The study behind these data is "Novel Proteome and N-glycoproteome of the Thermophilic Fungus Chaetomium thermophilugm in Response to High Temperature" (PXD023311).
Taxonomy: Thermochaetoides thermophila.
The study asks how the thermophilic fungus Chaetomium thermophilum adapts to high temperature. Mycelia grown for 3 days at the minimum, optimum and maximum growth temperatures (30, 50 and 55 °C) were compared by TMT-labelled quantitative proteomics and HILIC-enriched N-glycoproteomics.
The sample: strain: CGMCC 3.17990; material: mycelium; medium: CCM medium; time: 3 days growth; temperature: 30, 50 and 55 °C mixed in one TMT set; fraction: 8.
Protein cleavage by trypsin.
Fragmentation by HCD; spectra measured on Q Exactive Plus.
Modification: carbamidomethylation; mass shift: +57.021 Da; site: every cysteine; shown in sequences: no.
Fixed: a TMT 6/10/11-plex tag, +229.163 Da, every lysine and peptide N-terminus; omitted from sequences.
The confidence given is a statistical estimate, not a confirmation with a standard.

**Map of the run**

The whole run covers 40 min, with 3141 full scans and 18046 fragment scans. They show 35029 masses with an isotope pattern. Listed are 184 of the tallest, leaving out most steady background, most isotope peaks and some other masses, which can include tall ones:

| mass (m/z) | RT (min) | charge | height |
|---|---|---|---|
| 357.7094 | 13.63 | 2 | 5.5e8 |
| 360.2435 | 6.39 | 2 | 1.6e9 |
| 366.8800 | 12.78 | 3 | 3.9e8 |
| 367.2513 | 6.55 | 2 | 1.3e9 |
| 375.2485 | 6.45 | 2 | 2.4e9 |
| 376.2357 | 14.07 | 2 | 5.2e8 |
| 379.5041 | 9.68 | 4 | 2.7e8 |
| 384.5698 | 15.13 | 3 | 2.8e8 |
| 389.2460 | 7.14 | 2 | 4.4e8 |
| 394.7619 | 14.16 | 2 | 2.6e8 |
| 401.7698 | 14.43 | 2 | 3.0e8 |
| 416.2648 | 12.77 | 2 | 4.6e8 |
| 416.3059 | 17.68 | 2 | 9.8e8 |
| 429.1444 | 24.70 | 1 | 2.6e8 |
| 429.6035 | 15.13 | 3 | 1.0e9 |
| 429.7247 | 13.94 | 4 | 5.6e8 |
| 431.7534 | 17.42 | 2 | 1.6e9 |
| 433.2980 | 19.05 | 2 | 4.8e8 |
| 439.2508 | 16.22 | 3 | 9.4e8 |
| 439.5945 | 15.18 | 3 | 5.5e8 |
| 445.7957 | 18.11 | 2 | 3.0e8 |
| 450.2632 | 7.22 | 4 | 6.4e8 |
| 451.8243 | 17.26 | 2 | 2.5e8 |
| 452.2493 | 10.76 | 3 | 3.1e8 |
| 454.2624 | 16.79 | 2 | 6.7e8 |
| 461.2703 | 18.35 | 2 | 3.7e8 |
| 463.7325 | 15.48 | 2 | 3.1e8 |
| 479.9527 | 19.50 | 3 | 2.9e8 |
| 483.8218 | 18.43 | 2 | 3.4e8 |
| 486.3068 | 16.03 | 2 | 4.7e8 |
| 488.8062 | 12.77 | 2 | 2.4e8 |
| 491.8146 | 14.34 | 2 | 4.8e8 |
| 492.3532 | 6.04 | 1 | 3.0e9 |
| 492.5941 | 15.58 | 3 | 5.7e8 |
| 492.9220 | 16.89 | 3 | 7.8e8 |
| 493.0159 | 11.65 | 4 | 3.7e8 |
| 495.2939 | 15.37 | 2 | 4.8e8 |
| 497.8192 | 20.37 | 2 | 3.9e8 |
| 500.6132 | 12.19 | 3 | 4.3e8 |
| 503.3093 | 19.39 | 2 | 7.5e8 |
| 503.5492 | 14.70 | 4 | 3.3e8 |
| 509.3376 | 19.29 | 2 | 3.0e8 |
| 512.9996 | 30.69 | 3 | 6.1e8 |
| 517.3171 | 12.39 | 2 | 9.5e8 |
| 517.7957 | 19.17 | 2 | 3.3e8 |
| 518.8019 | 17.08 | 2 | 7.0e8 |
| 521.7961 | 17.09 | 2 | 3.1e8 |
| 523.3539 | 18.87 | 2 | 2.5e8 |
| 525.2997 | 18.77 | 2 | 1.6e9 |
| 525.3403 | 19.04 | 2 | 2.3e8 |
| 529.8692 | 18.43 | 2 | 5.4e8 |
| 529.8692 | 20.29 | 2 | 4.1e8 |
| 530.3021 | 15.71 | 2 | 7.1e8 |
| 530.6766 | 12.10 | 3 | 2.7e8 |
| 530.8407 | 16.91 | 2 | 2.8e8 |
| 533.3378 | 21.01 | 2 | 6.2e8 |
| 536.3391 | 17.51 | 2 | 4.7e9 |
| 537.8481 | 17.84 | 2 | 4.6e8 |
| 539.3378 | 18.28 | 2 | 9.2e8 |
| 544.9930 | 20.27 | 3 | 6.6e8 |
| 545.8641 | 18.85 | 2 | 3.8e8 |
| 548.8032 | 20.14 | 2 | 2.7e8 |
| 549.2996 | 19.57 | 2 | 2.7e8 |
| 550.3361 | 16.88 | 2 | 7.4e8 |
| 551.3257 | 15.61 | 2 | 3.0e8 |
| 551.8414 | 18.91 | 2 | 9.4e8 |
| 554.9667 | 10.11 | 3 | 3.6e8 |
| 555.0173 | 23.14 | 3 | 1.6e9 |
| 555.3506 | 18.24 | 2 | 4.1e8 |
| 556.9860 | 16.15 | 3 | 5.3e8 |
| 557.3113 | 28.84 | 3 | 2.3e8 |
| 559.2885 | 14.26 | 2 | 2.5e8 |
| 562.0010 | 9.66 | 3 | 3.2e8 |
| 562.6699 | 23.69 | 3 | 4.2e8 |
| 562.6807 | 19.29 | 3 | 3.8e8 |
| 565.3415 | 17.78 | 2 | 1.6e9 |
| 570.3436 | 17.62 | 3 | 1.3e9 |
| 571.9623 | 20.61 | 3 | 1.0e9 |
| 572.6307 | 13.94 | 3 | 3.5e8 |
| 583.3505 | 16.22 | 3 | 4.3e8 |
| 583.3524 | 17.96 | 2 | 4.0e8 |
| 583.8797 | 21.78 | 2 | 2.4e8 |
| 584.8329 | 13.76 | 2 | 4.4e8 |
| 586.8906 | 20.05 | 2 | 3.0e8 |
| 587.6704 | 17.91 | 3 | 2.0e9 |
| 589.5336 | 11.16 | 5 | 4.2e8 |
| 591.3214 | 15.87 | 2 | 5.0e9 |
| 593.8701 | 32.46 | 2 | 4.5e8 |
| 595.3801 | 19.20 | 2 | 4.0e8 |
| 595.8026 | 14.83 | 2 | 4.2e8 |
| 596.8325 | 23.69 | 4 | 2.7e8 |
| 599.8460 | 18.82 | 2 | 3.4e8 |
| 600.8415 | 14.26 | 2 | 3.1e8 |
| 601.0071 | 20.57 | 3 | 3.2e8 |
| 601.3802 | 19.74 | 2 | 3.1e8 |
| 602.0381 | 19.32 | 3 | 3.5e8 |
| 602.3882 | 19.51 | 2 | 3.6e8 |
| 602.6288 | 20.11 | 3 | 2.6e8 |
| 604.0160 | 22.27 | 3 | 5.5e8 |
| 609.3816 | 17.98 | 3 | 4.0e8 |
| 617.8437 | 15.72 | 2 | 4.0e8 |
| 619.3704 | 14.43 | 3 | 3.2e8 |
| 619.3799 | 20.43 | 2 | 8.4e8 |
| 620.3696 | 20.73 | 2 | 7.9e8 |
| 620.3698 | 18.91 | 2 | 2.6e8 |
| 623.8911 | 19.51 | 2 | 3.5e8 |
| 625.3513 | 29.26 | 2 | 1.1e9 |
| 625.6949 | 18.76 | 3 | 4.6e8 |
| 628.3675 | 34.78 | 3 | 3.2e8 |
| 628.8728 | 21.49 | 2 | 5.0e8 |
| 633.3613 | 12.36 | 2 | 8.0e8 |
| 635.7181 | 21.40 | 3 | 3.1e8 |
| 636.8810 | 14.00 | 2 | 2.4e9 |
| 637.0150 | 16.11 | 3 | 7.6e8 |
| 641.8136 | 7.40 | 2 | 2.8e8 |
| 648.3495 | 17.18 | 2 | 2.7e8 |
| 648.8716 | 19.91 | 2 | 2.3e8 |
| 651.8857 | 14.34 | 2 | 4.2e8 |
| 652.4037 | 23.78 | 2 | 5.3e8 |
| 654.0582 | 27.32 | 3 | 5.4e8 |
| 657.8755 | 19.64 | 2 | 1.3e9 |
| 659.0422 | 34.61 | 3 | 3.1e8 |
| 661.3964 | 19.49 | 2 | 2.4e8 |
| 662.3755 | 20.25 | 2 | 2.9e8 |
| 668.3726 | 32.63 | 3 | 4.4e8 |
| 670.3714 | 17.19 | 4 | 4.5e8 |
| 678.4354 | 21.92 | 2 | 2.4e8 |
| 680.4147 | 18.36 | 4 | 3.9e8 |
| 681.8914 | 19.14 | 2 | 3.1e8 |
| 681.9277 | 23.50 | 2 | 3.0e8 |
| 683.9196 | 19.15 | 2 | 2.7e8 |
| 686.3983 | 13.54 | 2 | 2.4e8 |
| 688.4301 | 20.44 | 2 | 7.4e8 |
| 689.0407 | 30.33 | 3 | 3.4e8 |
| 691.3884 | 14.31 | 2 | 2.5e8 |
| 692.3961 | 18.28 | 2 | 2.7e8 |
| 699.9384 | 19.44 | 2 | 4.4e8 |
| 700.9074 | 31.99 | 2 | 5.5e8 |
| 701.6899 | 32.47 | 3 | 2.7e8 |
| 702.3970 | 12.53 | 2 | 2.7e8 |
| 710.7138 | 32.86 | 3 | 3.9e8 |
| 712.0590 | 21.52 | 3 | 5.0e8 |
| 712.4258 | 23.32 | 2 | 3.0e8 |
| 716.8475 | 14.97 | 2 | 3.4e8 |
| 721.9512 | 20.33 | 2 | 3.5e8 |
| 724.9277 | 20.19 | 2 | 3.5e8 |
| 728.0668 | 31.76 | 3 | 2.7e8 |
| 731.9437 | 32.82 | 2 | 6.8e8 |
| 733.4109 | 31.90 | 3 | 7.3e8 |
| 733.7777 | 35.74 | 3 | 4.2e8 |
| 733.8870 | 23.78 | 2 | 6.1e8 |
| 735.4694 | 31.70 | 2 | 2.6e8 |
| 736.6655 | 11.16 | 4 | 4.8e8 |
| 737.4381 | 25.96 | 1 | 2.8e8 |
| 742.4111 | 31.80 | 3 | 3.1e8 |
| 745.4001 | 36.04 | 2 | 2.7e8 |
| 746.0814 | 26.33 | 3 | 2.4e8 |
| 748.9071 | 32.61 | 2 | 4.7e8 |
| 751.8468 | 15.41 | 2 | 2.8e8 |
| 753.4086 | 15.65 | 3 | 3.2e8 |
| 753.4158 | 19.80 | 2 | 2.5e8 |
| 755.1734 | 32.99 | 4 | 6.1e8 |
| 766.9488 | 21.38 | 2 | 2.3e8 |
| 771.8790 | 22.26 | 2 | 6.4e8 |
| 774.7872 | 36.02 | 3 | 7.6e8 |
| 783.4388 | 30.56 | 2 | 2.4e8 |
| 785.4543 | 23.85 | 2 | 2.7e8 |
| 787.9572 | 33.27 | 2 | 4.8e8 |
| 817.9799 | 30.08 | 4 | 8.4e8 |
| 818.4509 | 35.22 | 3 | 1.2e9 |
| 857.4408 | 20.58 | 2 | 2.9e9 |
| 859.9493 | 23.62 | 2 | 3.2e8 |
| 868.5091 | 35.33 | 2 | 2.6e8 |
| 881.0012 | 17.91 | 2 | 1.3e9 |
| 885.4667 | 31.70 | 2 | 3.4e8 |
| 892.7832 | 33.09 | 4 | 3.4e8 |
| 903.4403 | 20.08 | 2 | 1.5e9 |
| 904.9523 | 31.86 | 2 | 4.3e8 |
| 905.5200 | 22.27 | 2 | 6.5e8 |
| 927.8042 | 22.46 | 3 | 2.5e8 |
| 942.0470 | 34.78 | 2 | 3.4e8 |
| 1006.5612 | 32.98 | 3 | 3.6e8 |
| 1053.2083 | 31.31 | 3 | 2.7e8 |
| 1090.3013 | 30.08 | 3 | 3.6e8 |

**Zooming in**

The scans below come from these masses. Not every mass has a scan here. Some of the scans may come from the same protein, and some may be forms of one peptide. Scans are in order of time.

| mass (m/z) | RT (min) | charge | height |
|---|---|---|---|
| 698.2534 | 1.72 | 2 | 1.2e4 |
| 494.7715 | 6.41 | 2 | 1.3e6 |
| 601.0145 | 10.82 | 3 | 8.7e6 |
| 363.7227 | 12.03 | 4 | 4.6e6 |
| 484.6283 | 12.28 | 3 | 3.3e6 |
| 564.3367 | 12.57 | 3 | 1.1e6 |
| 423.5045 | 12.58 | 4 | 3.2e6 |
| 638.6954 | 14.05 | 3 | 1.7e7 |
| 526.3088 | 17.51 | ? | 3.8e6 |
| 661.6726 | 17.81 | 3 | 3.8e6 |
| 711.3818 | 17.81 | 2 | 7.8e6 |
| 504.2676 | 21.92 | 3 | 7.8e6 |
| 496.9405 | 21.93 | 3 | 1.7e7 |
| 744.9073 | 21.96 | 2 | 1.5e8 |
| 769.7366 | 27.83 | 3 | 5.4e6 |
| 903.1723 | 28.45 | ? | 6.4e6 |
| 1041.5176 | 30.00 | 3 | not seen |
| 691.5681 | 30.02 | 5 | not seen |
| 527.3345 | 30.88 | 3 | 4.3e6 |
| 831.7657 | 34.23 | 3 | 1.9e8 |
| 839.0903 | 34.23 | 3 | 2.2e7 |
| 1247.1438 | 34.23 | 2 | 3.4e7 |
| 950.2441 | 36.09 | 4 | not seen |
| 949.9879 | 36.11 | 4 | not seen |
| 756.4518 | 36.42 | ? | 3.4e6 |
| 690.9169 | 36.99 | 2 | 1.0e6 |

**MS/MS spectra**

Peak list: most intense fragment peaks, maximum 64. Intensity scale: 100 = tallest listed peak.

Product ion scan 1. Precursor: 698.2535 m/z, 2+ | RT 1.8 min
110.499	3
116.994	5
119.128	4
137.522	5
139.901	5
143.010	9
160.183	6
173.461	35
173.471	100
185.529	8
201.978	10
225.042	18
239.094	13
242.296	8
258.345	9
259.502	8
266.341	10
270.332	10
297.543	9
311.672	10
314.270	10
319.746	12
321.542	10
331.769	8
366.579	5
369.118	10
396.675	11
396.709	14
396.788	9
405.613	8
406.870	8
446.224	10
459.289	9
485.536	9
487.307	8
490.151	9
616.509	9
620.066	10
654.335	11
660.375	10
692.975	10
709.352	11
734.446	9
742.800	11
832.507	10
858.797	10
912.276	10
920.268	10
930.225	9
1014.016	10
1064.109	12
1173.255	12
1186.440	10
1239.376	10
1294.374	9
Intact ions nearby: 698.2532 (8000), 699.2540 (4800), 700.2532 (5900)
Ions assigned: -
Likeliest peptide: not identified

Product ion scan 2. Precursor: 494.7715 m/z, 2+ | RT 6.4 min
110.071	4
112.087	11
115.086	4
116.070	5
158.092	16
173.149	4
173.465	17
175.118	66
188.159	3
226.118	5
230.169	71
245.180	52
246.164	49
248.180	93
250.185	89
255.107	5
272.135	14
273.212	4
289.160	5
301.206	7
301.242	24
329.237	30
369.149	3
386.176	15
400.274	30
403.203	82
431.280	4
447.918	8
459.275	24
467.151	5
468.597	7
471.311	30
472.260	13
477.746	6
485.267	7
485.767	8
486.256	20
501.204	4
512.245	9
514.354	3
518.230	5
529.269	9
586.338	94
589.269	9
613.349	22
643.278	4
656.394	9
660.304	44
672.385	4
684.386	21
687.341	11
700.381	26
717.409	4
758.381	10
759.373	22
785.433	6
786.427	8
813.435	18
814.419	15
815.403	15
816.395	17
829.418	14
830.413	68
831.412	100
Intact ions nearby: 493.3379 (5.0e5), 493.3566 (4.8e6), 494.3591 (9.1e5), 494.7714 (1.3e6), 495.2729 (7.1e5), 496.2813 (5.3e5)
Ions assigned: 175.12 (y1 +R); 289.16 (y2 +N); 403.20 (y3 +N); 518.23 (y4 +D); 589.27 (y5 +A); 660.30 (y6 +A); 329.24 (b1 +V); 400.27 (b2 +A); 471.31 (b3 +A); 586.34 (b4 +D); 700.38 (b5 +N); 814.42 (b6 +N); 158.09 (y1-NH3); 272.14 (y2-NH3); 386.18 (y3-NH3); 501.20 (y4-NH3); 643.28 (y6-NH3); 301.24 (a1); 672.39 (a5); 786.43 (a6); 485.77 (precursor-H2O²⁺); 486.26 (precursor-NH3²⁺); 112.09 (imm. R-NH3); 230.17 (tag ion)
Likeliest peptide: VAADNNR (confidence 99%)
Source protein: Chloride channel protein (CTHT_0034700, G0S6F2, Chaetomium thermophilum)
Likely co-fragmented peptide: AGTPGAER/2 at m/z 494.27, with 459.28 (b3); 529.27 (y5); 613.35 (b5); 684.39 (b6); 687.34 (y7)

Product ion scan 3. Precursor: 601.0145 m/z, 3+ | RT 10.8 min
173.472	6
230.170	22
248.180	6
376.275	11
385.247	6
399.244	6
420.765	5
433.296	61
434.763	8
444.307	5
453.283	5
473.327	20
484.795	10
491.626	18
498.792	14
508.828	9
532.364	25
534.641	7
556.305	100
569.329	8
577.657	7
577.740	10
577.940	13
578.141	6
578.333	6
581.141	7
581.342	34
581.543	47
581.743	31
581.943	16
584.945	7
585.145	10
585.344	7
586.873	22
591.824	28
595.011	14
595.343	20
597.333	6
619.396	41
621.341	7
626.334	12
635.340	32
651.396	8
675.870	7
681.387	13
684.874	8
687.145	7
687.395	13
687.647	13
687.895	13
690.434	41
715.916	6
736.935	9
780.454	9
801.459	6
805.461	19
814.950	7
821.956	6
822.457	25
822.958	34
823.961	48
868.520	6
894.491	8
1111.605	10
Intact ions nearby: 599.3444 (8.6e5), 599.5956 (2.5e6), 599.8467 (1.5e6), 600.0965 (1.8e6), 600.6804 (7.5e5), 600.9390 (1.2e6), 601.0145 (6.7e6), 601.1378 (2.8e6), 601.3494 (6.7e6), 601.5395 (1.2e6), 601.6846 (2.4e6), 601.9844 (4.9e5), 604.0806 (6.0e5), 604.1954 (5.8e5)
Ions assigned: 376.28 (y1 +K); 433.30 (y2 +G); 532.36 (y3 +V); 619.40 (y4 +S); 690.43 (y5 +A); 805.46 (y6 +D); 399.24 (b6²⁺); 868.52 (b7 +A); 434.76 (b7²⁺); 498.79 (b8²⁺ +Q); 1111.61 (b9 +D); 556.31 (b9²⁺); 591.82 (b10²⁺ +A); 635.34 (b11²⁺ +S); 684.87 (b12²⁺ +V); 681.39 (b5-NH3); 780.45 (b6-NH3); 626.33 (b11-H2O²⁺); 675.87 (b12-H2O²⁺); 595.01 (precursor-H2O³⁺); 595.34 (precursor-NH3³⁺); 230.17 (tag ion)
Likeliest peptide: GRPSAVAQDASVGK (confidence 99%)
Source protein: Histone H3-like centromeric protein CSE4 (CTHT_0023890, G0S530, Chaetomium thermophilum)

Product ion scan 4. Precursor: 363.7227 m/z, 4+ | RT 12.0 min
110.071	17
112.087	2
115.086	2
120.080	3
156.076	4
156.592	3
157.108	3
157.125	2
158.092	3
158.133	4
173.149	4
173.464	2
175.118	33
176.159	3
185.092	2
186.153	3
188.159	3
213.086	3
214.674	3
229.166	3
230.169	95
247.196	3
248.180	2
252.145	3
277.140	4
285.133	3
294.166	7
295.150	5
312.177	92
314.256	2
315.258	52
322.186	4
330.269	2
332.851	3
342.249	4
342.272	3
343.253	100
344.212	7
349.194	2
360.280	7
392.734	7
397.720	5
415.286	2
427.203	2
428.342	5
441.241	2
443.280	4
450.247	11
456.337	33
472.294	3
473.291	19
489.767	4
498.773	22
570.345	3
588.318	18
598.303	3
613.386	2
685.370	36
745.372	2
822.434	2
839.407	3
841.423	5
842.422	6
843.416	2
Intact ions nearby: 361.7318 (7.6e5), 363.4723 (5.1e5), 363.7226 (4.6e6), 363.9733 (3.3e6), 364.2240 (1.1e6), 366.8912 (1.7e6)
Ions assigned: 175.12 (y1 +R); 312.18 (y2 +H); 156.59 (y2²⁺); 427.20 (y3 +N[Deamidated]); 392.73 (y4²⁺ +K); 450.25 (y5²⁺ +D); 498.77 (y6²⁺ +P); 332.85 (y6³⁺); 343.25 (b1 +I); 456.34 (b2 +I); 157.11 (y1-H2O); 158.09 (y1-NH3); 294.17 (y2-H2O); 295.15 (y2-NH3); 441.24 (y5-H2O²⁺); 489.77 (y6-H2O²⁺); 315.26 (a1); 428.34 (a2); 185.09 (PD-CO internal); 213.09 (PD internal); 473.29 (DK internal); 570.35 (PDK internal); 588.32 (DKN[Deamidated] internal); 685.37 (PDKN[Deamidated] internal); 110.07 (imm. H); 112.09 (imm. R-NH3); 230.17 (tag ion)
Likeliest peptide: IIPDKN[Deamidated]HR (confidence 99%)
Source protein: Putative polyadenylated RNA protein (CTHT_0071140, G0SFK3, Chaetomium thermophilum)

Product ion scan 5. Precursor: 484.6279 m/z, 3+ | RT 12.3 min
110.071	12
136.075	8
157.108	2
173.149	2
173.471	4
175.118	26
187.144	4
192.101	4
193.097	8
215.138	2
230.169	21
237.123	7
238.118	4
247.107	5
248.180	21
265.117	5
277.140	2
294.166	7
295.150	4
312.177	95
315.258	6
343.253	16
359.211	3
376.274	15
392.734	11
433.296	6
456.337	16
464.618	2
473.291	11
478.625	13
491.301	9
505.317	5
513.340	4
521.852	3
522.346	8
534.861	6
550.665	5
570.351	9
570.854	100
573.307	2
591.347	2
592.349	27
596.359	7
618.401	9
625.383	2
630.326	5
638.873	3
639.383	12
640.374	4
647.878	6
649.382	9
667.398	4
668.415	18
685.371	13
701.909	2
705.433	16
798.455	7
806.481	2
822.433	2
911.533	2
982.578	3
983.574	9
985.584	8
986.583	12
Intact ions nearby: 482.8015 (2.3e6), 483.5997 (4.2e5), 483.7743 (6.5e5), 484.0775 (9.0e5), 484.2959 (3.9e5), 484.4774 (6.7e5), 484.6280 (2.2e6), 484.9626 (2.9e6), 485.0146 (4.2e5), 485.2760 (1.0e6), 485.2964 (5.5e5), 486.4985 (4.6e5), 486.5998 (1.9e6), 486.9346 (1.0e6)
Same neutral mass as scan 4, in a different charge state and at about the same time. The peaks in common include scan 4's b1, b2, y1, y2 and y4²⁺.
Ions assigned: 175.12 (y1 +R); 312.18 (y2 +H); 392.73 (y4²⁺ +KN[Deamidated]); 343.25 (b1 +I); 456.34 (b2 +I); 668.42 (b4 +PD); 513.34 (b5²⁺ +K); 570.85 (b6²⁺ +N[Deamidated]); 639.38 (b7²⁺ +H); 157.11 (y1-H2O); 294.17 (y2-H2O); 295.15 (y2-NH3); 315.26 (a1); 478.63 (precursor-H2O³⁺); 473.29 (DK internal); 685.37 (PDKN[Deamidated] internal); 822.43 (PDKN[Deamidated]H internal); 110.07 (imm. H); 230.17 (tag ion)
Likeliest peptide: IIPDKN[Deamidated]HR (confidence 99%)
Source protein: Putative polyadenylated RNA protein (CTHT_0071140, G0SFK3, Chaetomium thermophilum)

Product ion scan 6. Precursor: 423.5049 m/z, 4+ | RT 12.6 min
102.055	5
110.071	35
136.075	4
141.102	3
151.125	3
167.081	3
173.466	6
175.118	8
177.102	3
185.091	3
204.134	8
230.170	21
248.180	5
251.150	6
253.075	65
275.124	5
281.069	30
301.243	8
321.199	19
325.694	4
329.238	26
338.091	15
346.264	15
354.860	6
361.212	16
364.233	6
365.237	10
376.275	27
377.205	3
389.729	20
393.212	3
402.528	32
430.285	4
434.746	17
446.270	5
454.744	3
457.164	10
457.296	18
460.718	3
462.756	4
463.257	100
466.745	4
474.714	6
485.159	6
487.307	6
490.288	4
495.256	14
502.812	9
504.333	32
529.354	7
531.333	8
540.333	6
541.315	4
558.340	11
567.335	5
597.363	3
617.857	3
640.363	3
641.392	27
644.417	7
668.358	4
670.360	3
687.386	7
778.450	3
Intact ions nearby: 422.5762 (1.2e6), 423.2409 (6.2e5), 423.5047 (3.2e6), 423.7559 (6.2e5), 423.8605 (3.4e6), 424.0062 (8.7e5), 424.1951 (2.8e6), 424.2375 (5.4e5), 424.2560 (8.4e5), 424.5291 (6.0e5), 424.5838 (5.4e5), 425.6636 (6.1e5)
Ions assigned: 376.28 (y1 +K); 504.33 (y2 +Q); 641.39 (y3 +H); 321.20 (y3²⁺); 778.45 (y4 +H); 389.73 (y4²⁺); 446.27 (y5²⁺ +L); 502.81 (y6²⁺ +L); 567.34 (y7²⁺ +E); 617.86 (y8²⁺ +T); 329.24 (b1 +V); 457.30 (b2 +Q); 558.34 (b3 +T); 687.39 (b4 +E); 487.31 (y2-NH3); 540.33 (b3-H2O); 541.32 (b3-NH3); 670.36 (b4-NH3); 301.24 (a1); 364.23 (LLH internal); 102.06 (imm. E); 110.07 (imm. H); 230.17 (tag ion)
Likeliest peptide: VQTELLHHQK (confidence 99%)
Source protein: Helicase-like protein (CTHT_0029490, G0S861, Chaetomium thermophilum)

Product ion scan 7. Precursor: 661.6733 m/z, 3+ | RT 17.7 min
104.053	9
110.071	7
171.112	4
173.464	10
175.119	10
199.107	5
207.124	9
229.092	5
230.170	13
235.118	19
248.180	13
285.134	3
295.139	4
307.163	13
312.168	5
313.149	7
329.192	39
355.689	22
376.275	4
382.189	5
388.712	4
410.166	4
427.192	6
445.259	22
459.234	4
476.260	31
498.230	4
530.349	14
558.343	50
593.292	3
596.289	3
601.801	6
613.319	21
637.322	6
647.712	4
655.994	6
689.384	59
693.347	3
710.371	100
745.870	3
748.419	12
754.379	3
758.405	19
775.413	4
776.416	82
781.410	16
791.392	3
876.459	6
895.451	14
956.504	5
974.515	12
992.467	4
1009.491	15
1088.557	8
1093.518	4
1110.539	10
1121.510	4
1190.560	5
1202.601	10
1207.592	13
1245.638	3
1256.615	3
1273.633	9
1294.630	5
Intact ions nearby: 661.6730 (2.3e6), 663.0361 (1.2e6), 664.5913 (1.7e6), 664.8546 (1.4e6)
Ions assigned: 175.12 (y1 +R); 329.19 (y3 +PG); 476.26 (y4 +F); 613.32 (y5 +H); 307.16 (y5²⁺); 710.37 (y6 +P); 355.69 (y6²⁺); 781.41 (y7 +A); 895.45 (y8 +N); 1009.49 (y9 +N); 1110.54 (y10 +T); 1207.59 (y11 +P); 1294.63 (y12 +S); 445.26 (b2 +TN); 558.34 (b3 +I); 689.38 (b4 +M); 776.42 (b5 +S); 974.52 (b7 +PT); 1088.56 (b8 +N); 1202.60 (b9 +N); 1273.63 (b10 +A); 754.38 (b12²⁺ +PH); 312.17 (y3-NH3); 459.23 (y4-NH3); 596.29 (y5-NH3); 693.35 (y6-NH3); 992.47 (y9-NH3); 1093.52 (y10-NH3); 1190.56 (y11-NH3); 758.41 (b5-H2O); 956.50 (b7-H2O); 1256.62 (b10-NH3); 745.87 (b12-NH3²⁺); 530.35 (a3); 748.42 (a5); 1245.64 (a10); 655.99 (precursor-NH3³⁺); 171.11 (PT-CO internal); 199.11 (PT internal); 207.12 (PH-CO internal); 229.09 (NN internal); 235.12 (PH internal); 285.13 (HF internal); 295.14 (PTN-H2O internal); 313.15 (PTN internal); 382.19 (PHF internal); 427.19 (PTNN internal); 498.23 (PTNNA internal); 104.05 (imm. M); 110.07 (imm. H); 230.17 (tag ion)
Likeliest peptide: TNIMSPTNNAPHFPGR (confidence 99%)
Source protein: Putative polyadenylated RNA protein (CTHT_0071140, G0SFK3, Chaetomium thermophilum)

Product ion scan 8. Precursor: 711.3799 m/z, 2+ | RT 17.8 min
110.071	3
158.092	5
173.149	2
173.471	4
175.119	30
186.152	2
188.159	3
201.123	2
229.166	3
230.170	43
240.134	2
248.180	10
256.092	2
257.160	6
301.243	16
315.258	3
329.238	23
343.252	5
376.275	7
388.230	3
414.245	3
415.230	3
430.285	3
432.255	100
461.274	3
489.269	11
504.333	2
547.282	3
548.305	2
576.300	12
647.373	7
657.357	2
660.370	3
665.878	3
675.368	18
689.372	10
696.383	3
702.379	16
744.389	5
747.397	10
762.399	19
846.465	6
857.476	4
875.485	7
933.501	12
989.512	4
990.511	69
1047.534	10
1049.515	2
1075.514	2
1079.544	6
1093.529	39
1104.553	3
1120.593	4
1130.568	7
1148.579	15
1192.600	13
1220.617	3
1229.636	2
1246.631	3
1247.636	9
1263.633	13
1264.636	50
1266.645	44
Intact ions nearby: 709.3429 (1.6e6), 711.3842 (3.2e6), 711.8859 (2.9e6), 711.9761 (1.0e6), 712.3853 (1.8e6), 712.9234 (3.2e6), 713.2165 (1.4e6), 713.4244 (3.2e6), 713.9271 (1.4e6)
Ions assigned: 175.12 (y1 +R); 432.26 (y4 +GTV); 547.28 (y5 +D); 660.37 (y6 +L); 747.40 (y7 +S); 846.47 (y8 +V); 933.50 (y9 +S); 1093.53 (y10 +C); 329.24 (b1 +V); 489.27 (b2 +C); 576.30 (b3 +S); 675.37 (b4 +V); 762.40 (b5 +S); 875.49 (b6 +L); 990.51 (b7 +D); 1047.53 (b8 +G); 1148.58 (b9 +T); 158.09 (y1-NH3); 257.16 (y2-NH3); 414.25 (y4-H2O); 415.23 (y4-NH3); 1075.51 (y10-H2O); 657.36 (b4-H2O); 744.39 (b5-H2O); 857.48 (b6-H2O); 1130.57 (b9-H2O); 1229.64 (b10-H2O); 301.24 (a1); 461.27 (a2); 548.31 (a3); 647.37 (a4); 702.38 (precursor-H2O²⁺); 201.12 (SL internal); 230.17 (tag ion)
Likeliest peptide: VCSVSLDGTVR (confidence 99%)
Source protein: Putative transcriptional repressor protein (CTHT_0005420, G0RY49, Chaetomium thermophilum)

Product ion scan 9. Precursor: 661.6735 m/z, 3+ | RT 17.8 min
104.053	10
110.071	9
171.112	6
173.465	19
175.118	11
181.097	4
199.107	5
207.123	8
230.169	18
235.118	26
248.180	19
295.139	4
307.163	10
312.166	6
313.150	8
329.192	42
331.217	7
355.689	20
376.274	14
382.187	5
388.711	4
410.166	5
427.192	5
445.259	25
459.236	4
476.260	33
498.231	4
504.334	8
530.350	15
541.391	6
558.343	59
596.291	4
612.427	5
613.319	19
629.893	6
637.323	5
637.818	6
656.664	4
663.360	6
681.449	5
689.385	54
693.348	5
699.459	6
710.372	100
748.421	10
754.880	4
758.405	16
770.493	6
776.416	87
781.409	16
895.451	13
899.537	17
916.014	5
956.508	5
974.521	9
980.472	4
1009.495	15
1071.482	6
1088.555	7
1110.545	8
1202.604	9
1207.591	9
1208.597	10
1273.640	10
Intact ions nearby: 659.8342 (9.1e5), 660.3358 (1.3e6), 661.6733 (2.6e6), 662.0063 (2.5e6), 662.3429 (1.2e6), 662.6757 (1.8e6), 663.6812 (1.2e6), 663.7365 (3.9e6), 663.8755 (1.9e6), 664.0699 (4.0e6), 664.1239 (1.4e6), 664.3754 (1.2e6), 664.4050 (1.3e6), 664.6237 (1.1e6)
The same precursor as scan 7 and at about the same time. Recurring here: that scan's y5²⁺, y6, y6²⁺, y7, y8, y9, y10 and y11.
Ions assigned: 175.12 (y1 +R); 329.19 (y3 +PG); 476.26 (y4 +F); 613.32 (y5 +H); 307.16 (y5²⁺); 710.37 (y6 +P); 355.69 (y6²⁺); 781.41 (y7 +A); 895.45 (y8 +N); 1009.50 (y9 +N); 1110.55 (y10 +T); 1207.59 (y11 +P); 331.22 (b1 +T); 445.26 (b2 +N); 558.34 (b3 +I); 689.39 (b4 +M); 776.42 (b5 +S); 974.52 (b7 +PT); 1088.56 (b8 +N); 1202.60 (b9 +N); 1273.64 (b10 +A); 312.17 (y3-NH3); 459.24 (y4-NH3); 596.29 (y5-NH3); 693.35 (y6-NH3); 758.41 (b5-H2O); 956.51 (b7-H2O); 530.35 (a3); 748.42 (a5); 171.11 (PT-CO internal); 181.10 (PT-H2O internal); 199.11 (PT internal); 207.12 (PH-CO internal); 235.12 (PH internal); 295.14 (PTN-H2O internal); 313.15 (PTN internal); 382.19 (PHF internal); 427.19 (PTNN internal); 498.23 (PTNNA internal); 104.05 (imm. M); 110.07 (imm. H); 230.17 (tag ion); 1208.60 (y11 M+1)
Likeliest peptide: TNIMSPTNNAPHFPGR (confidence 99%)
Source protein: Putative polyadenylated RNA protein (CTHT_0071140, G0SFK3, Chaetomium thermophilum)

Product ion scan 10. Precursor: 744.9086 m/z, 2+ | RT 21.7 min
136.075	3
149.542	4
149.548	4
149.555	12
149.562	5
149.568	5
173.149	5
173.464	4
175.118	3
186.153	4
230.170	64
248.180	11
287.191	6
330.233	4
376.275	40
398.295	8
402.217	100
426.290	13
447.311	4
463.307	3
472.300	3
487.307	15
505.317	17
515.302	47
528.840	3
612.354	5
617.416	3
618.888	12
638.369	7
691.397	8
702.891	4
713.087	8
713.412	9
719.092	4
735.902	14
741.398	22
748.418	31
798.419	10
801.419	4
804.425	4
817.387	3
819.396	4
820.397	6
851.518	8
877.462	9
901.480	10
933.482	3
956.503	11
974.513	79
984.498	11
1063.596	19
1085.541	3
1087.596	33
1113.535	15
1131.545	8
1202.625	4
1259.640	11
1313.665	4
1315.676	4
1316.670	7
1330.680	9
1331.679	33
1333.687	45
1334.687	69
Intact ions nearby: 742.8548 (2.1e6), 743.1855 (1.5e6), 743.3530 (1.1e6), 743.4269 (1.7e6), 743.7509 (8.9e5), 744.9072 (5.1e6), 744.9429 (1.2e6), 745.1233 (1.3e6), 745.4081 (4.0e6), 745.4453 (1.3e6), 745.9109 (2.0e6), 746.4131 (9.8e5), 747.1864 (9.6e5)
Ions assigned: 376.28 (y1 +K); 505.32 (y2 +E); 691.40 (y3 +W); 748.42 (y4 +G); 877.46 (y5 +E); 974.51 (y6 +P); 1087.60 (y7 +L); 1202.63 (y8 +D); 287.19 (b1 +G); 402.22 (b2 +D); 515.30 (b3 +L); 612.35 (b4 +P); 741.40 (b5 +E); 798.42 (b6 +G); 984.50 (b7 +W); 1113.54 (b8 +E); 956.50 (y6-H2O); 487.31 (a3); 1085.54 (a8); 735.90 (precursor-H2O²⁺); 230.17 (tag ion)
Likeliest peptide: GDLPEGWEK (confidence 99%)
Source protein: Transketolase (CTHT_0066780, G0SGL7, Chaetomium thermophilum)

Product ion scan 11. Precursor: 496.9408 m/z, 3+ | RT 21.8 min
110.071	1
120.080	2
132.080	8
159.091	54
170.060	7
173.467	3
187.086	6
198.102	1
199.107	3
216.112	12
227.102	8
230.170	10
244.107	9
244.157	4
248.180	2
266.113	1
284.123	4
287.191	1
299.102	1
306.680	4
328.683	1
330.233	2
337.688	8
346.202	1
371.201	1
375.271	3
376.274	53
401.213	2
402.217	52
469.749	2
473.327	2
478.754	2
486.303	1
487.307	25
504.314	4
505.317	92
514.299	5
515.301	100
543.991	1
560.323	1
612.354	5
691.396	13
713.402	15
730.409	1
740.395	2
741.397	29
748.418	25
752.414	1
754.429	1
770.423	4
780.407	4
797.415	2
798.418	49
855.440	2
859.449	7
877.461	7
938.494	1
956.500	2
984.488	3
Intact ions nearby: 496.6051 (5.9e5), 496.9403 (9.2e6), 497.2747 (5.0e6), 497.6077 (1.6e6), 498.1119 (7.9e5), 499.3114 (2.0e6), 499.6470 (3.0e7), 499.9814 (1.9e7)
The same neutral mass as scan 10, in a different charge state and at about the same time. Shared peaks include scan 10's b5, b6, b7, y1, y2, y3, y4 and y5.
Ions assigned: 376.27 (y1 +K); 505.32 (y2 +E); 691.40 (y3 +W); 346.20 (y3²⁺); 748.42 (y4 +G); 877.46 (y5 +E); 287.19 (b1 +G); 402.22 (b2 +D); 515.30 (b3 +L); 612.35 (b4 +P); 741.40 (b5 +E); 798.42 (b6 +G); 984.49 (b7 +W); 244.16 (y2-H2O²⁺); 337.69 (y3-NH3²⁺); 730.41 (y4-H2O); 859.45 (y5-H2O); 956.50 (y6-H2O); 478.75 (y6-H2O²⁺); 780.41 (b6-H2O); 487.31 (a3); 713.40 (a5); 770.42 (a6); 199.11 (PE-CO internal); 216.11 (GW-CO internal); 227.10 (PE internal); 244.11 (GW internal); 266.11 (PEG-H2O internal); 284.12 (PEG internal); 159.09 (imm. W); 230.17 (tag ion)
Likeliest peptide: GDLPEGWEK (confidence 99%)
Source protein: Transketolase (CTHT_0066780, G0SGL7, Chaetomium thermophilum)

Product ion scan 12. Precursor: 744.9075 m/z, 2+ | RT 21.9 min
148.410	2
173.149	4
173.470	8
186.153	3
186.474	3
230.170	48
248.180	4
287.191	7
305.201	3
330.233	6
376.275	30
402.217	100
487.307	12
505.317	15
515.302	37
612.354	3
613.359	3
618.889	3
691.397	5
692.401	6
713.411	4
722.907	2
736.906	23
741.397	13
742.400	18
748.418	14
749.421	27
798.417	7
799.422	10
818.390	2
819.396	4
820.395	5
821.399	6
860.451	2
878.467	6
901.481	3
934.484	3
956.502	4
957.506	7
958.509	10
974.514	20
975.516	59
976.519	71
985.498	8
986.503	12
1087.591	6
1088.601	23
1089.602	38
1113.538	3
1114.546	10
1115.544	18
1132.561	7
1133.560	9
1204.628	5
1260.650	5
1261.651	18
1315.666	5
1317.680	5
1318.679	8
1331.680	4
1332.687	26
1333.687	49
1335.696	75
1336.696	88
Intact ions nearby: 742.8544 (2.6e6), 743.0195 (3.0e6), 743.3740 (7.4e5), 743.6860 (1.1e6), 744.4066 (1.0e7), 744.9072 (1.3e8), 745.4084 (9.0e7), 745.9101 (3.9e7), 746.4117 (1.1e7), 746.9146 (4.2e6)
Same neutral mass as scan 11, in a different charge state and at about the same time. Shared peaks include scan 11's b3, b4, b5, b6, y1, y2, y3 and y4.
Ions assigned: 376.28 (y1 +K); 505.32 (y2 +E); 691.40 (y3 +W); 748.42 (y4 +G); 974.51 (y6 +PE); 1087.59 (y7 +L); 287.19 (b1 +G); 402.22 (b2 +D); 515.30 (b3 +L); 612.35 (b4 +P); 741.40 (b5 +E); 798.42 (b6 +G); 1113.54 (b8 +WE); 956.50 (y6-H2O); 487.31 (a3); 230.17 (tag ion)
Likeliest peptide: GDLPEGWEK (confidence 99%)
Source protein: Transketolase (CTHT_0066780, G0SGL7, Chaetomium thermophilum)

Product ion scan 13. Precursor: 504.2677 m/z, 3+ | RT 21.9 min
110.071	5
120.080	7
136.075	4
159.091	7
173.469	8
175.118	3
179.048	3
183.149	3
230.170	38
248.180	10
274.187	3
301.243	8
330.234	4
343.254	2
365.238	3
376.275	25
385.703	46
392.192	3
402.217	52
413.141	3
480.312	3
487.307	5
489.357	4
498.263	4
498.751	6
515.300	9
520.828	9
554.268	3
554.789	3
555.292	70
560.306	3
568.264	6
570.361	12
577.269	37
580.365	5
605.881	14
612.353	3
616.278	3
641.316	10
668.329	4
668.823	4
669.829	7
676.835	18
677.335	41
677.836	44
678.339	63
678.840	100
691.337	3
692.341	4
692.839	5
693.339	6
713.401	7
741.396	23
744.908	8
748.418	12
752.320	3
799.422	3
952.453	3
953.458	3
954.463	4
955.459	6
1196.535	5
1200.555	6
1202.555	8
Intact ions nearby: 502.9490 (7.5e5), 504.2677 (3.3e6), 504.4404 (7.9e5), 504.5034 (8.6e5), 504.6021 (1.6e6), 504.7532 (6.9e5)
Compared with scan 10, the neutral mass is about 21.98 Da heavier. The peaks in common include that scan's b2, b3, b4, b5 and y1.
Ions assigned: 376.28 (y1 +K); 385.70 (y4²⁺ +GWE[Cation:Na]); 498.75 (y6²⁺ +PE); 555.29 (y7²⁺ +L); 402.22 (b2 +GD); 515.30 (b3 +L); 612.35 (b4 +P); 741.40 (b5 +E); 487.31 (a3); 713.40 (a5); 498.26 (precursor-H2O³⁺); 159.09 (imm. W); 230.17 (tag ion)
Likeliest peptide: GDLPEGWEK + a sodium ion in place of a proton (+21.982 Da) (site open) (confidence 90%)
Source protein: Transketolase (CTHT_0066780, G0SGL7, Chaetomium thermophilum)

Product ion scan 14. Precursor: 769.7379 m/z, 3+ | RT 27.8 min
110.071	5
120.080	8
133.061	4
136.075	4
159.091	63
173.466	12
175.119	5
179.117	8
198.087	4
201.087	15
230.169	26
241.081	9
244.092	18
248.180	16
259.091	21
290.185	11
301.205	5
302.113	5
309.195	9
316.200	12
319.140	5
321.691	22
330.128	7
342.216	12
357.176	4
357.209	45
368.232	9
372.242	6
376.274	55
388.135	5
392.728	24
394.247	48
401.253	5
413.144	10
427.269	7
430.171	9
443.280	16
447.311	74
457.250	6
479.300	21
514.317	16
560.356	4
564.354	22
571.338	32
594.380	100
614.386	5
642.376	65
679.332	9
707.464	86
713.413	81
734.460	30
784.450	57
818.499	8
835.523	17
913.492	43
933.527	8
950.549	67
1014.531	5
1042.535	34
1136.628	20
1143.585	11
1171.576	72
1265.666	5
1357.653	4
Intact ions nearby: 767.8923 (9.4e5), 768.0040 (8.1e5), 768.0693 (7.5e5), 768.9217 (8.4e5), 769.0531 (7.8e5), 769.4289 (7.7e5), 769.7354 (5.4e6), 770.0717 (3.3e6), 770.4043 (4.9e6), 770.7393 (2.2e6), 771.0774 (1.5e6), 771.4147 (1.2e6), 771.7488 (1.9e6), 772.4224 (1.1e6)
Ions assigned: 376.27 (y1 +K); 447.31 (y2 +A); 594.38 (y3 +F); 707.46 (y4 +L); 835.52 (y5 +Q); 950.55 (y6 +N[Deamidated]); 1136.63 (y7 +W); 1265.67 (y8 +E); 301.21 (b1 +A); 372.24 (b2 +A); 443.28 (b3 +A); 514.32 (b4 +A); 571.34 (b5 +G); 642.38 (b6 +A); 713.41 (b7 +A); 784.45 (b8 +A); 913.49 (b9 +E); 1042.54 (b10 +E); 1171.58 (b11 +E); 1357.65 (b12 +W); 818.50 (y5-NH3); 933.53 (y6-NH3); 1143.59 (a11); 201.09 (AE internal); 241.08 (EE-H2O internal); 244.09 (N[Deamidated]Q internal); 259.09 (EE internal); 302.11 (WN[Deamidated] internal); 330.13 (AEE internal); 357.18 (N[Deamidated]QL internal); 388.14 (EEE internal); 430.17 (WN[Deamidated]Q internal); 120.08 (imm. F); 159.09 (imm. W); 230.17 (tag ion)
Likeliest peptide: AAAAGAAAEEEWN[Deamidated]QLFAK (confidence 98%)
Source protein: Transketolase (CTHT_0066780, G0SGL7, Chaetomium thermophilum)

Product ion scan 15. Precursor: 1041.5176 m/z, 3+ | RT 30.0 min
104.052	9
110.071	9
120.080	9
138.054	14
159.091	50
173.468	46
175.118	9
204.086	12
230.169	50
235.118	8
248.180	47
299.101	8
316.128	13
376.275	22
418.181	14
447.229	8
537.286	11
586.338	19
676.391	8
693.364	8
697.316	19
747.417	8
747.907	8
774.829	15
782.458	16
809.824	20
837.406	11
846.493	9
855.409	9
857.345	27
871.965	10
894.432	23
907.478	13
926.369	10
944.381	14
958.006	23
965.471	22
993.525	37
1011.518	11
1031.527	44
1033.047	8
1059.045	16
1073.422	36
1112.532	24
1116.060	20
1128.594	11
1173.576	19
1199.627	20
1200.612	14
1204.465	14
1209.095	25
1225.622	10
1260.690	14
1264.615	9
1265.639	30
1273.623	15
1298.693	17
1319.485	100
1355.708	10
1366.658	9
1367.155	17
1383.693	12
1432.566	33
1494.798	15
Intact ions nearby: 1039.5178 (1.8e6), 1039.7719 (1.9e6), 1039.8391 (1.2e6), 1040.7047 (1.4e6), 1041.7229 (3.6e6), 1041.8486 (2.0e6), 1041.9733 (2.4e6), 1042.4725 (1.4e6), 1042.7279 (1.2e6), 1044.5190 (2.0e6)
Ions assigned: 376.28 (y1 +K); 837.41 (y4 +CWD); 894.43 (y5 +G); 965.47 (y6 +A); 1112.53 (y7 +F); 1225.62 (y8 +L); 1383.69 (y10 +GT); 855.41 (y13²⁺ +PNN[Deamidated]); 586.34 (b4); 782.46 (b6 +PV); 1128.59 (b9 +CSV); 1199.63 (b10 +A); 1298.69 (b11 +V); 1355.71 (b12 +G); 1366.66 (y10-NH3); 1011.52 (b8-H2O); 120.08 (imm. F); 159.09 (imm. W); 230.17 (tag ion)
Likeliest peptide: GPTTPVCSVAVGGPNN[Deamidated]GTLFAGCWDK selected as M+1 (confidence 75%); GPTTPVCSVAVGGPN[Deamidated]NGTLFAGCWDK selected as M+1 (confidence 15%)
Source protein: Putative transcriptional repressor protein (CTHT_0005420, G0RY49, Chaetomium thermophilum)

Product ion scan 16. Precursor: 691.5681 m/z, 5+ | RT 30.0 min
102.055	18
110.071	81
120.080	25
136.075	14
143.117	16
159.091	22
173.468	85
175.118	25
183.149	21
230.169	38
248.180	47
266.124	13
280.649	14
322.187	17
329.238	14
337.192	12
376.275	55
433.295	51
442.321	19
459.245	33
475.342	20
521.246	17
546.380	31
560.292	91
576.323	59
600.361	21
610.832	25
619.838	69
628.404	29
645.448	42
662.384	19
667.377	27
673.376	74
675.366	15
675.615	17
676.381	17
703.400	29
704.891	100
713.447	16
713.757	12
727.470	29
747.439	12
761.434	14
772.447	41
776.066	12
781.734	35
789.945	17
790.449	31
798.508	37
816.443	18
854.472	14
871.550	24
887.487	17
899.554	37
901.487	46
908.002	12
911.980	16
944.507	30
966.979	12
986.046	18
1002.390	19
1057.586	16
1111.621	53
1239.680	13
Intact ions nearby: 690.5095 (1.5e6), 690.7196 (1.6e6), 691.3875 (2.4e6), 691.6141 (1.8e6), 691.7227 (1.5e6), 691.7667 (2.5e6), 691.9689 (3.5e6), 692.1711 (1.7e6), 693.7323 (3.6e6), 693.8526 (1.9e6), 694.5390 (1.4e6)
Ions assigned: 175.12 (y1 +R); 322.19 (y2 +F); 459.25 (y3 +H); 560.29 (y4 +T); 280.65 (y4²⁺); 673.38 (y5 +L); 337.19 (y5²⁺); 772.45 (y6 +V); 901.49 (y7 +E); 1111.62 (y9 +PI); 1239.68 (y10 +Q); 966.98 (y17²⁺); 329.24 (b1 +V); 442.32 (b2 +I); 628.40 (b3 +W); 727.47 (b4 +V); 798.51 (b5 +A); 899.55 (b6 +T); 576.32 (b8²⁺ +HD); 619.84 (b9²⁺ +S); 676.38 (b10²⁺ +I); 704.89 (b11²⁺ +G); 761.43 (b12²⁺ +L); 789.95 (b13²⁺ +G); 854.47 (b14²⁺ +E); 911.98 (b15²⁺ +D); 781.73 (b20³⁺); 610.83 (b9-H2O²⁺); 667.38 (b10-H2O²⁺); 266.12 (HQ internal); 102.06 (imm. E); 110.07 (imm. H); 120.08 (imm. F); 159.09 (imm. W); 230.17 (tag ion); 790.45 (b13²⁺ M+1)
Likeliest peptide: VIWVATHDSIGLGEDGPTHQPIEVLTHFR (confidence 99%)
Source protein: Transketolase (CTHT_0066780, G0SGL7, Chaetomium thermophilum)

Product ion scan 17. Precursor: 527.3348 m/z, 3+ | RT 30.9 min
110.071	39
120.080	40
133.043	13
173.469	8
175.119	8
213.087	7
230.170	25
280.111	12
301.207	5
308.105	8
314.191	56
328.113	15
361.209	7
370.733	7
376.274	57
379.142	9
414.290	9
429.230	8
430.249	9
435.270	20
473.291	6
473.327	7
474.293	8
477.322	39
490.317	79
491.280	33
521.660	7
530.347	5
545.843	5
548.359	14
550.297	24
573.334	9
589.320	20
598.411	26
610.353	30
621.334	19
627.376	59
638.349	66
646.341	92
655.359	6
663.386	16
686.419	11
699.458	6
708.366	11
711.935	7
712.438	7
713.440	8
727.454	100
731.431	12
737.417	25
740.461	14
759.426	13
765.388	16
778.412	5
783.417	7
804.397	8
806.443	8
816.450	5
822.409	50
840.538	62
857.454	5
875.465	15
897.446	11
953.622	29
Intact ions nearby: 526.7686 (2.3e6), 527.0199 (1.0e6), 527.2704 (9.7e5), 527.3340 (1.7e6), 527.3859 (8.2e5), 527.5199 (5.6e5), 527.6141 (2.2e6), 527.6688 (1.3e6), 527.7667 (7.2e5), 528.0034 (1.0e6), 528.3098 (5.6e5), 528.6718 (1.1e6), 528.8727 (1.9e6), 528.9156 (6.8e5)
Ions assigned: 376.27 (y1 +K); 490.32 (y2 +N); 627.38 (y3 +H); 314.19 (y3²⁺); 740.46 (y4 +L); 370.73 (y4²⁺); 301.21 (b1 +A); 414.29 (b2 +L); 598.41 (b4 +IA); 727.45 (b5 +E); 840.54 (b6 +L); 953.62 (b7 +L); 545.84 (b8²⁺ +H); 473.29 (y2-NH3); 610.35 (y3-NH3); 699.46 (a5); 521.66 (precursor-NH3³⁺); 110.07 (imm. H); 230.17 (tag ion)
Likeliest peptide: ALIAELLHNK (confidence 99%)
Source protein: Helicase-like protein (CTHT_0029490, G0S861, Chaetomium thermophilum)
Likely co-fragmented peptide: GFGFVCFANPDDATK/4 at m/z 526.77, with 477.32 (y2); 491.28 (b3); 548.36 (y3); 638.35 (b4); 663.39 (y4); 737.42 (b5); 778.41 (y5); 875.47 (y6); 897.45 (b6)

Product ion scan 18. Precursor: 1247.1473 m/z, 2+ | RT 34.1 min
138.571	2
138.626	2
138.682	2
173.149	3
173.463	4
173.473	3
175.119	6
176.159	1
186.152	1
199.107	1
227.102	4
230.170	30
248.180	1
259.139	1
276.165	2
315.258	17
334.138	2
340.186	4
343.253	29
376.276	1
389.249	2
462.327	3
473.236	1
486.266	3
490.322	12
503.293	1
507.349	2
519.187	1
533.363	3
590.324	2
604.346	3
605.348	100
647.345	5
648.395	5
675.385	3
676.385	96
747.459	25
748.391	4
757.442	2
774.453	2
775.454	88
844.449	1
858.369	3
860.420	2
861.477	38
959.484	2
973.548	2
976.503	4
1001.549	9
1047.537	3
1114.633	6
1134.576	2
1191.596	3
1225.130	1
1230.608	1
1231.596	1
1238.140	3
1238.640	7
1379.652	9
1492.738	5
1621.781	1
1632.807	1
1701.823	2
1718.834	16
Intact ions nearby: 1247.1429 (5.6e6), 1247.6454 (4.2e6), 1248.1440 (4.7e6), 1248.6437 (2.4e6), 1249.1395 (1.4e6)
Ions assigned: 175.12 (y1 +R); 276.17 (y2 +T); 389.25 (y3 +L); 503.29 (y4 +N); 590.32 (y5 +S); 647.35 (y6 +G); 748.39 (y7 +T); 861.48 (y8 +L); 976.50 (y9 +D); 1047.54 (y10 +A); 1134.58 (y11 +S); 1191.60 (y12 +G); 1379.65 (y14 +MG); 1492.74 (y15 +L); 1621.78 (y16 +E); 1718.83 (y17 +P); 343.25 (b1 +I); 490.32 (b2 +F); 605.35 (b3 +D); 676.39 (b4 +A); 775.45 (b5 +V); 1001.55 (b7 +PE); 1114.63 (b8 +L); 1632.81 (b14); 259.14 (y2-NH3); 486.27 (y4-NH3); 844.45 (y8-NH3); 959.48 (y9-NH3); 1230.61 (y13-H2O); 1231.60 (y13-NH3); 757.44 (b5-H2O); 315.26 (a1); 462.33 (a2); 648.40 (a4); 747.46 (a5); 973.55 (a7); 1238.14 (precursor-H2O²⁺); 1238.64 (precursor-NH3²⁺); 199.11 (PE-CO internal); 227.10 (PE internal); 334.14 (FDA internal); 340.19 (PEL internal); 230.17 (tag ion)
Likeliest peptide: IFDAVPELMGGSADLTGSNLTR (confidence 99%)
Source protein: Transketolase (CTHT_0066780, G0SGL7, Chaetomium thermophilum)

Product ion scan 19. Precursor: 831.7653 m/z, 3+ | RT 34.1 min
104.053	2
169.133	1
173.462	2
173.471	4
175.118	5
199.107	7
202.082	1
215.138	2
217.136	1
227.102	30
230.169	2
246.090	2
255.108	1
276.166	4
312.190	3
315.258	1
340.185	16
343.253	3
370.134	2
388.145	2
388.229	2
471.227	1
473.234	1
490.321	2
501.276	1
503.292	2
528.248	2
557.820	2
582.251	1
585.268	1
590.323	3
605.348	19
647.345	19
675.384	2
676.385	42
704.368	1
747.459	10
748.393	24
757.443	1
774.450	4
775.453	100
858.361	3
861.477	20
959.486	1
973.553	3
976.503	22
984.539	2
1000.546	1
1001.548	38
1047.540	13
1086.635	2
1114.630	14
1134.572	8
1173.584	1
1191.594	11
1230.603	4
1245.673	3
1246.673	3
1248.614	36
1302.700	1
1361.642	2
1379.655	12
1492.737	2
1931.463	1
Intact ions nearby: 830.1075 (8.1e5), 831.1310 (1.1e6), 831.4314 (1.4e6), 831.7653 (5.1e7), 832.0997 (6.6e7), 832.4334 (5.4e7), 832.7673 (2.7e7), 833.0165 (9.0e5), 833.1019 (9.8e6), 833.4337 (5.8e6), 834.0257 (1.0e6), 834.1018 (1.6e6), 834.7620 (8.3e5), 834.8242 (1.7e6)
The same neutral mass as scan 18, at another charge and at about the same time. Recurring here: scan 18's y7, y8, y9, y10, y11, y12, y14 and y15.
Ions assigned: 175.12 (y1 +R); 276.17 (y2 +T); 503.29 (y4 +NL); 590.32 (y5 +S); 647.35 (y6 +G); 748.39 (y7 +T); 861.48 (y8 +L); 976.50 (y9 +D); 1047.54 (y10 +A); 1134.57 (y11 +S); 1191.59 (y12 +G); 1248.61 (y13 +G); 1379.66 (y14 +M); 1492.74 (y15 +L); 343.25 (b1 +I); 490.32 (b2 +F); 605.35 (b3 +D); 676.39 (b4 +A); 775.45 (b5 +V); 1001.55 (b7 +PE); 1114.63 (b8 +L); 1245.67 (b9 +M); 1302.70 (b10 +G); 959.49 (y9-NH3); 1173.58 (y12-H2O); 1230.60 (y13-H2O); 1361.64 (y14-H2O); 757.44 (b5-H2O); 315.26 (a1); 747.46 (a5); 973.55 (a7); 1086.64 (a8); 199.11 (PE-CO internal); 202.08 (SN internal); 215.14 (LT internal); 227.10 (PE internal); 246.09 (MGG internal); 340.19 (PEL internal); 471.23 (PELM internal); 528.25 (PELMG internal); 585.27 (PELMGG internal); 104.05 (imm. M); 230.17 (tag ion); 1246.67 (b9 M+1)
Likeliest peptide: IFDAVPELMGGSADLTGSNLTR (confidence 99%)
Source protein: Transketolase (CTHT_0066780, G0SGL7, Chaetomium thermophilum)

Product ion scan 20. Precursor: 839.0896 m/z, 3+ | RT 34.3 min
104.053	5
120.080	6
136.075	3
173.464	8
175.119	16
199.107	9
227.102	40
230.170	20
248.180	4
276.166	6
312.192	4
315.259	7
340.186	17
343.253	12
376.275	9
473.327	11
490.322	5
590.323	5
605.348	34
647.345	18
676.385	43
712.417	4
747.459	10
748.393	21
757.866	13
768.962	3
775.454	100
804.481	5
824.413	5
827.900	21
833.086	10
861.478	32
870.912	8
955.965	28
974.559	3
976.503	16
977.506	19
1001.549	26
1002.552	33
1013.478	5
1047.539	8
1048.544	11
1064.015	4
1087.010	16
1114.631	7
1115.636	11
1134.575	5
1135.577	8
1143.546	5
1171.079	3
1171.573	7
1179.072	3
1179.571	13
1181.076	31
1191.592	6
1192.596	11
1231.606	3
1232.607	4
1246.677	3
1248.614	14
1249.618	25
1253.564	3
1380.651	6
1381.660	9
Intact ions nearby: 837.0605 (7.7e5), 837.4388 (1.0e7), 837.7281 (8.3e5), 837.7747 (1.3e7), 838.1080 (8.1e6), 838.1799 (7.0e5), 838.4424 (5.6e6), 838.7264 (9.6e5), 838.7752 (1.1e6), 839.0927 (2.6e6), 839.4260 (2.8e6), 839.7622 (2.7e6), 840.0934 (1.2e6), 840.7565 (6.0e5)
Ions assigned: -
Likeliest peptide: no reliable match

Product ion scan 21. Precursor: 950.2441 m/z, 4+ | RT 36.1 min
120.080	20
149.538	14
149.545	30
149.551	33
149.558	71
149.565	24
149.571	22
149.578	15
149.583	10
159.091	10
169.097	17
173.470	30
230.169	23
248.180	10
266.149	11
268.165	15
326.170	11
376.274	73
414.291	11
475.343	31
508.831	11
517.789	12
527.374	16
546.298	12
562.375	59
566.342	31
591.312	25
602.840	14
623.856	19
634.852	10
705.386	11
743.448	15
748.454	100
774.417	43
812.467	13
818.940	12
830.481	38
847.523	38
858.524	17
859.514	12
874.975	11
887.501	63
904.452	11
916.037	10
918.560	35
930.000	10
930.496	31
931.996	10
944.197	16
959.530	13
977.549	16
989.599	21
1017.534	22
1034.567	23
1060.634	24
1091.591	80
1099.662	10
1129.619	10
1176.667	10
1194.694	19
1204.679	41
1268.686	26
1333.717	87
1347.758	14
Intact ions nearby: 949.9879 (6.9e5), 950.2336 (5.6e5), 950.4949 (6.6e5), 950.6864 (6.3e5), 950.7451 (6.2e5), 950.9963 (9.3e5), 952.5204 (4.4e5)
Ions assigned: 376.27 (y1 +K); 475.34 (y2 +V); 562.38 (y3 +S); 748.45 (y4 +W); 847.52 (y5 +V); 918.56 (y6 +A); 989.60 (y7 +A); 1060.63 (y8 +A); 414.29 (b2 +AI); 527.37 (b3 +I); 743.45 (b5 +SE); 830.48 (b6 +S); 977.55 (b7 +F); 1034.57 (b8 +G); 1091.59 (b9 +G); 1204.68 (b10 +I); 1333.72 (b11 +E); 812.47 (b6-H2O); 959.53 (b7-H2O); 169.10 (PA internal); 268.17 (PAV internal); 120.08 (imm. F); 159.09 (imm. W); 230.17 (tag ion)
Likeliest peptide: AIISESFGGIEPAVAMECTGAESSIAAAVWSVK selected as M+1 (confidence 99%)
Source protein: L-arabinitol 4-dehydrogenase (CTHT_0058340, G0SCT3, Chaetomium thermophilum)

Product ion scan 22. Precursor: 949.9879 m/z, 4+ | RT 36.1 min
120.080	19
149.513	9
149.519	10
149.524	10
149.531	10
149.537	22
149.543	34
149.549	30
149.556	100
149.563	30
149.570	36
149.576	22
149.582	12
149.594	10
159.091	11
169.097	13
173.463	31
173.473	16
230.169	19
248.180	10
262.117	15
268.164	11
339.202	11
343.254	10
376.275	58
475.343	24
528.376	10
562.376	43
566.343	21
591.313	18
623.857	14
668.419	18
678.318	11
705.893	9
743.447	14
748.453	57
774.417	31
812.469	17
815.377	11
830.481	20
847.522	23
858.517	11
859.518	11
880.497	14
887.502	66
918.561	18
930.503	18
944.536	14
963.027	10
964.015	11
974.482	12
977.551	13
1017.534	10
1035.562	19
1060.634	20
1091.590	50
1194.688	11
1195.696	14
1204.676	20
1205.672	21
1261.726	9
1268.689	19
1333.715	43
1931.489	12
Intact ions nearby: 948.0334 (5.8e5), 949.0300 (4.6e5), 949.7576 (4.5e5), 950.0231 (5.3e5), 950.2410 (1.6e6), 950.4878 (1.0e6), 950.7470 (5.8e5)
Ions assigned: 376.28 (y1 +K); 475.34 (y2 +V); 562.38 (y3 +S); 748.45 (y4 +W); 847.52 (y5 +V); 918.56 (y6 +A); 1060.63 (y8 +AA); 743.45 (b5); 830.48 (b6 +S); 977.55 (b7 +F); 1091.59 (b9 +GG); 1204.68 (b10 +I); 1333.72 (b11 +E); 812.47 (b6-H2O); 262.12 (FGG internal); 268.16 (PAV internal); 339.20 (PAVA internal); 120.08 (imm. F); 159.09 (imm. W); 230.17 (tag ion); 1205.67 (b10 M+1)
Likeliest peptide: AIISESFGGIEPAVAMECTGAESSIAAAVWSVK (confidence 90%)
Source protein: L-arabinitol 4-dehydrogenase (CTHT_0058340, G0SCT3, Chaetomium thermophilum)

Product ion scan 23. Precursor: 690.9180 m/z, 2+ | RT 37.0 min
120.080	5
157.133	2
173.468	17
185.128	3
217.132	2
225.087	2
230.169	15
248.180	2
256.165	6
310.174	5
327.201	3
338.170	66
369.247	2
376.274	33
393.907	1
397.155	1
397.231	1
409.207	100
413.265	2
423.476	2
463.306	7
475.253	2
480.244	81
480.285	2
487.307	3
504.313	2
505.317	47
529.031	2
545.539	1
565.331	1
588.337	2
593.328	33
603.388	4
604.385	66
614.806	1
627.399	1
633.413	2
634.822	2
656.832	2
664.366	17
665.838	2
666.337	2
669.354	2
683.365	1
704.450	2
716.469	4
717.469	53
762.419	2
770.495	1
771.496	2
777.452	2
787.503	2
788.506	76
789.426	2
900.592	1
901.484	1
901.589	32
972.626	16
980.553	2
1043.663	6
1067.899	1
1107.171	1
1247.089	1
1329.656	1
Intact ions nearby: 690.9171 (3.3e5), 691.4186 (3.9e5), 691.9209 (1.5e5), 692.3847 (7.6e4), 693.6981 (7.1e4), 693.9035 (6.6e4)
Ions assigned: -
Likeliest peptide: unknown

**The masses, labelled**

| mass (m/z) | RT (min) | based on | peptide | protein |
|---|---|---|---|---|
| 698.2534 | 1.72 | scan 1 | unassigned | - |
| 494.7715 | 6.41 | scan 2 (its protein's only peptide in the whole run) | VAADNNR | Chloride channel protein (G0S6F2) (rests on one peptide) |
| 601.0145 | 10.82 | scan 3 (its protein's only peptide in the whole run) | GRPSAVAQDASVGK | Histone H3-like centromeric protein CSE4 (G0S530) (rests on one peptide) |
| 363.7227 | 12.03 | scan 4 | IIPDKN[Deamidated]HR | Putative polyadenylated RNA protein (G0SFK3) |
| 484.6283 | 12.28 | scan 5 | IIPDKN[Deamidated]HR | Putative polyadenylated RNA protein (G0SFK3) |
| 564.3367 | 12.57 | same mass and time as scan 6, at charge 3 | VQTELLHHQK | Helicase-like protein (G0S861) |
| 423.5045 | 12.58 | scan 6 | VQTELLHHQK | Helicase-like protein (G0S861) |
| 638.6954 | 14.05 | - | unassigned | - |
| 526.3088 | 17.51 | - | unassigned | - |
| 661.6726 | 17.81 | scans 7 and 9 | TNIMSPTNNAPHFPGR | Putative polyadenylated RNA protein (G0SFK3) |
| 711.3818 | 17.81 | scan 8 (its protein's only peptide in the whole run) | VCSVSLDGTVR | Putative transcriptional repressor protein (G0RY49) (rests on one peptide) |
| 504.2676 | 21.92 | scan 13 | GDLPEGWEK and a sodium ion in place of a proton (+21.982 Da), position not fixed by the fragments | Transketolase (G0SGL7) |
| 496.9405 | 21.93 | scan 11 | GDLPEGWEK | Transketolase (G0SGL7) |
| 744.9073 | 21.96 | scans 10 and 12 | GDLPEGWEK | Transketolase (G0SGL7) |
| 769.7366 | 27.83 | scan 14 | AAAAGAAAEEEWN[Deamidated]QLFAK | Transketolase (G0SGL7) |
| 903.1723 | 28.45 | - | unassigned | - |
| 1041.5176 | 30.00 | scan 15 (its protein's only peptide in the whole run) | GPTTPVCSVAVGGPNN[Deamidated]GTLFAGCWDK selected as M+1 (uncertain) | Putative transcriptional repressor protein (G0RY49) (rests on one peptide) |
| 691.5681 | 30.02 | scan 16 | VIWVATHDSIGLGEDGPTHQPIEVLTHFR | Transketolase (G0SGL7) |
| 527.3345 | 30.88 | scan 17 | ALIAELLHNK | Helicase-like protein (G0S861) |
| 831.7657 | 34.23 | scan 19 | IFDAVPELMGGSADLTGSNLTR | Transketolase (G0SGL7) |
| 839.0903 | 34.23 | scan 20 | unassigned | - |
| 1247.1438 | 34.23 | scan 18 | IFDAVPELMGGSADLTGSNLTR | Transketolase (G0SGL7) |
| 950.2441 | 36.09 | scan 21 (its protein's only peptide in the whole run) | AIISESFGGIEPAVAMECTGAESSIAAAVWSVK selected as M+1 | L-arabinitol 4-dehydrogenase (G0SCT3) (rests on one peptide) |
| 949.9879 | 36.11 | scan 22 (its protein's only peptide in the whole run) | AIISESFGGIEPAVAMECTGAESSIAAAVWSVK | L-arabinitol 4-dehydrogenase (G0SCT3) (rests on one peptide) |
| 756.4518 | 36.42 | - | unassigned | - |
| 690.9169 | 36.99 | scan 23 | unassigned | - |

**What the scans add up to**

- Scans 4, 5, 7 and 9: 2 peptides of Putative polyadenylated RNA protein (CTHT_0071140, G0SFK3, Chaetomium thermophilum). These scans cover residues 69-84 and 124-131 of its 485 residues.
- Scans 6 and 17: 2 peptides of Helicase-like protein (CTHT_0029490, G0S861, Chaetomium thermophilum). These scans cover residues 481-490 and 1049-1058 of its 1227 residues.
- Scans 8 and 15: 2 peptides of Putative transcriptional repressor protein (CTHT_0005420, G0RY49, Chaetomium thermophilum). These scans cover residues 88-113 and 336-346 of its 397 residues.
- Scans 10, 11, 12, 13, 14, 16, 18 and 19: 4 peptides of Transketolase (CTHT_0066780, G0SGL7, Chaetomium thermophilum). These scans cover residues 301-318, 336-344, 369-390 and 462-490 of its 686 residues.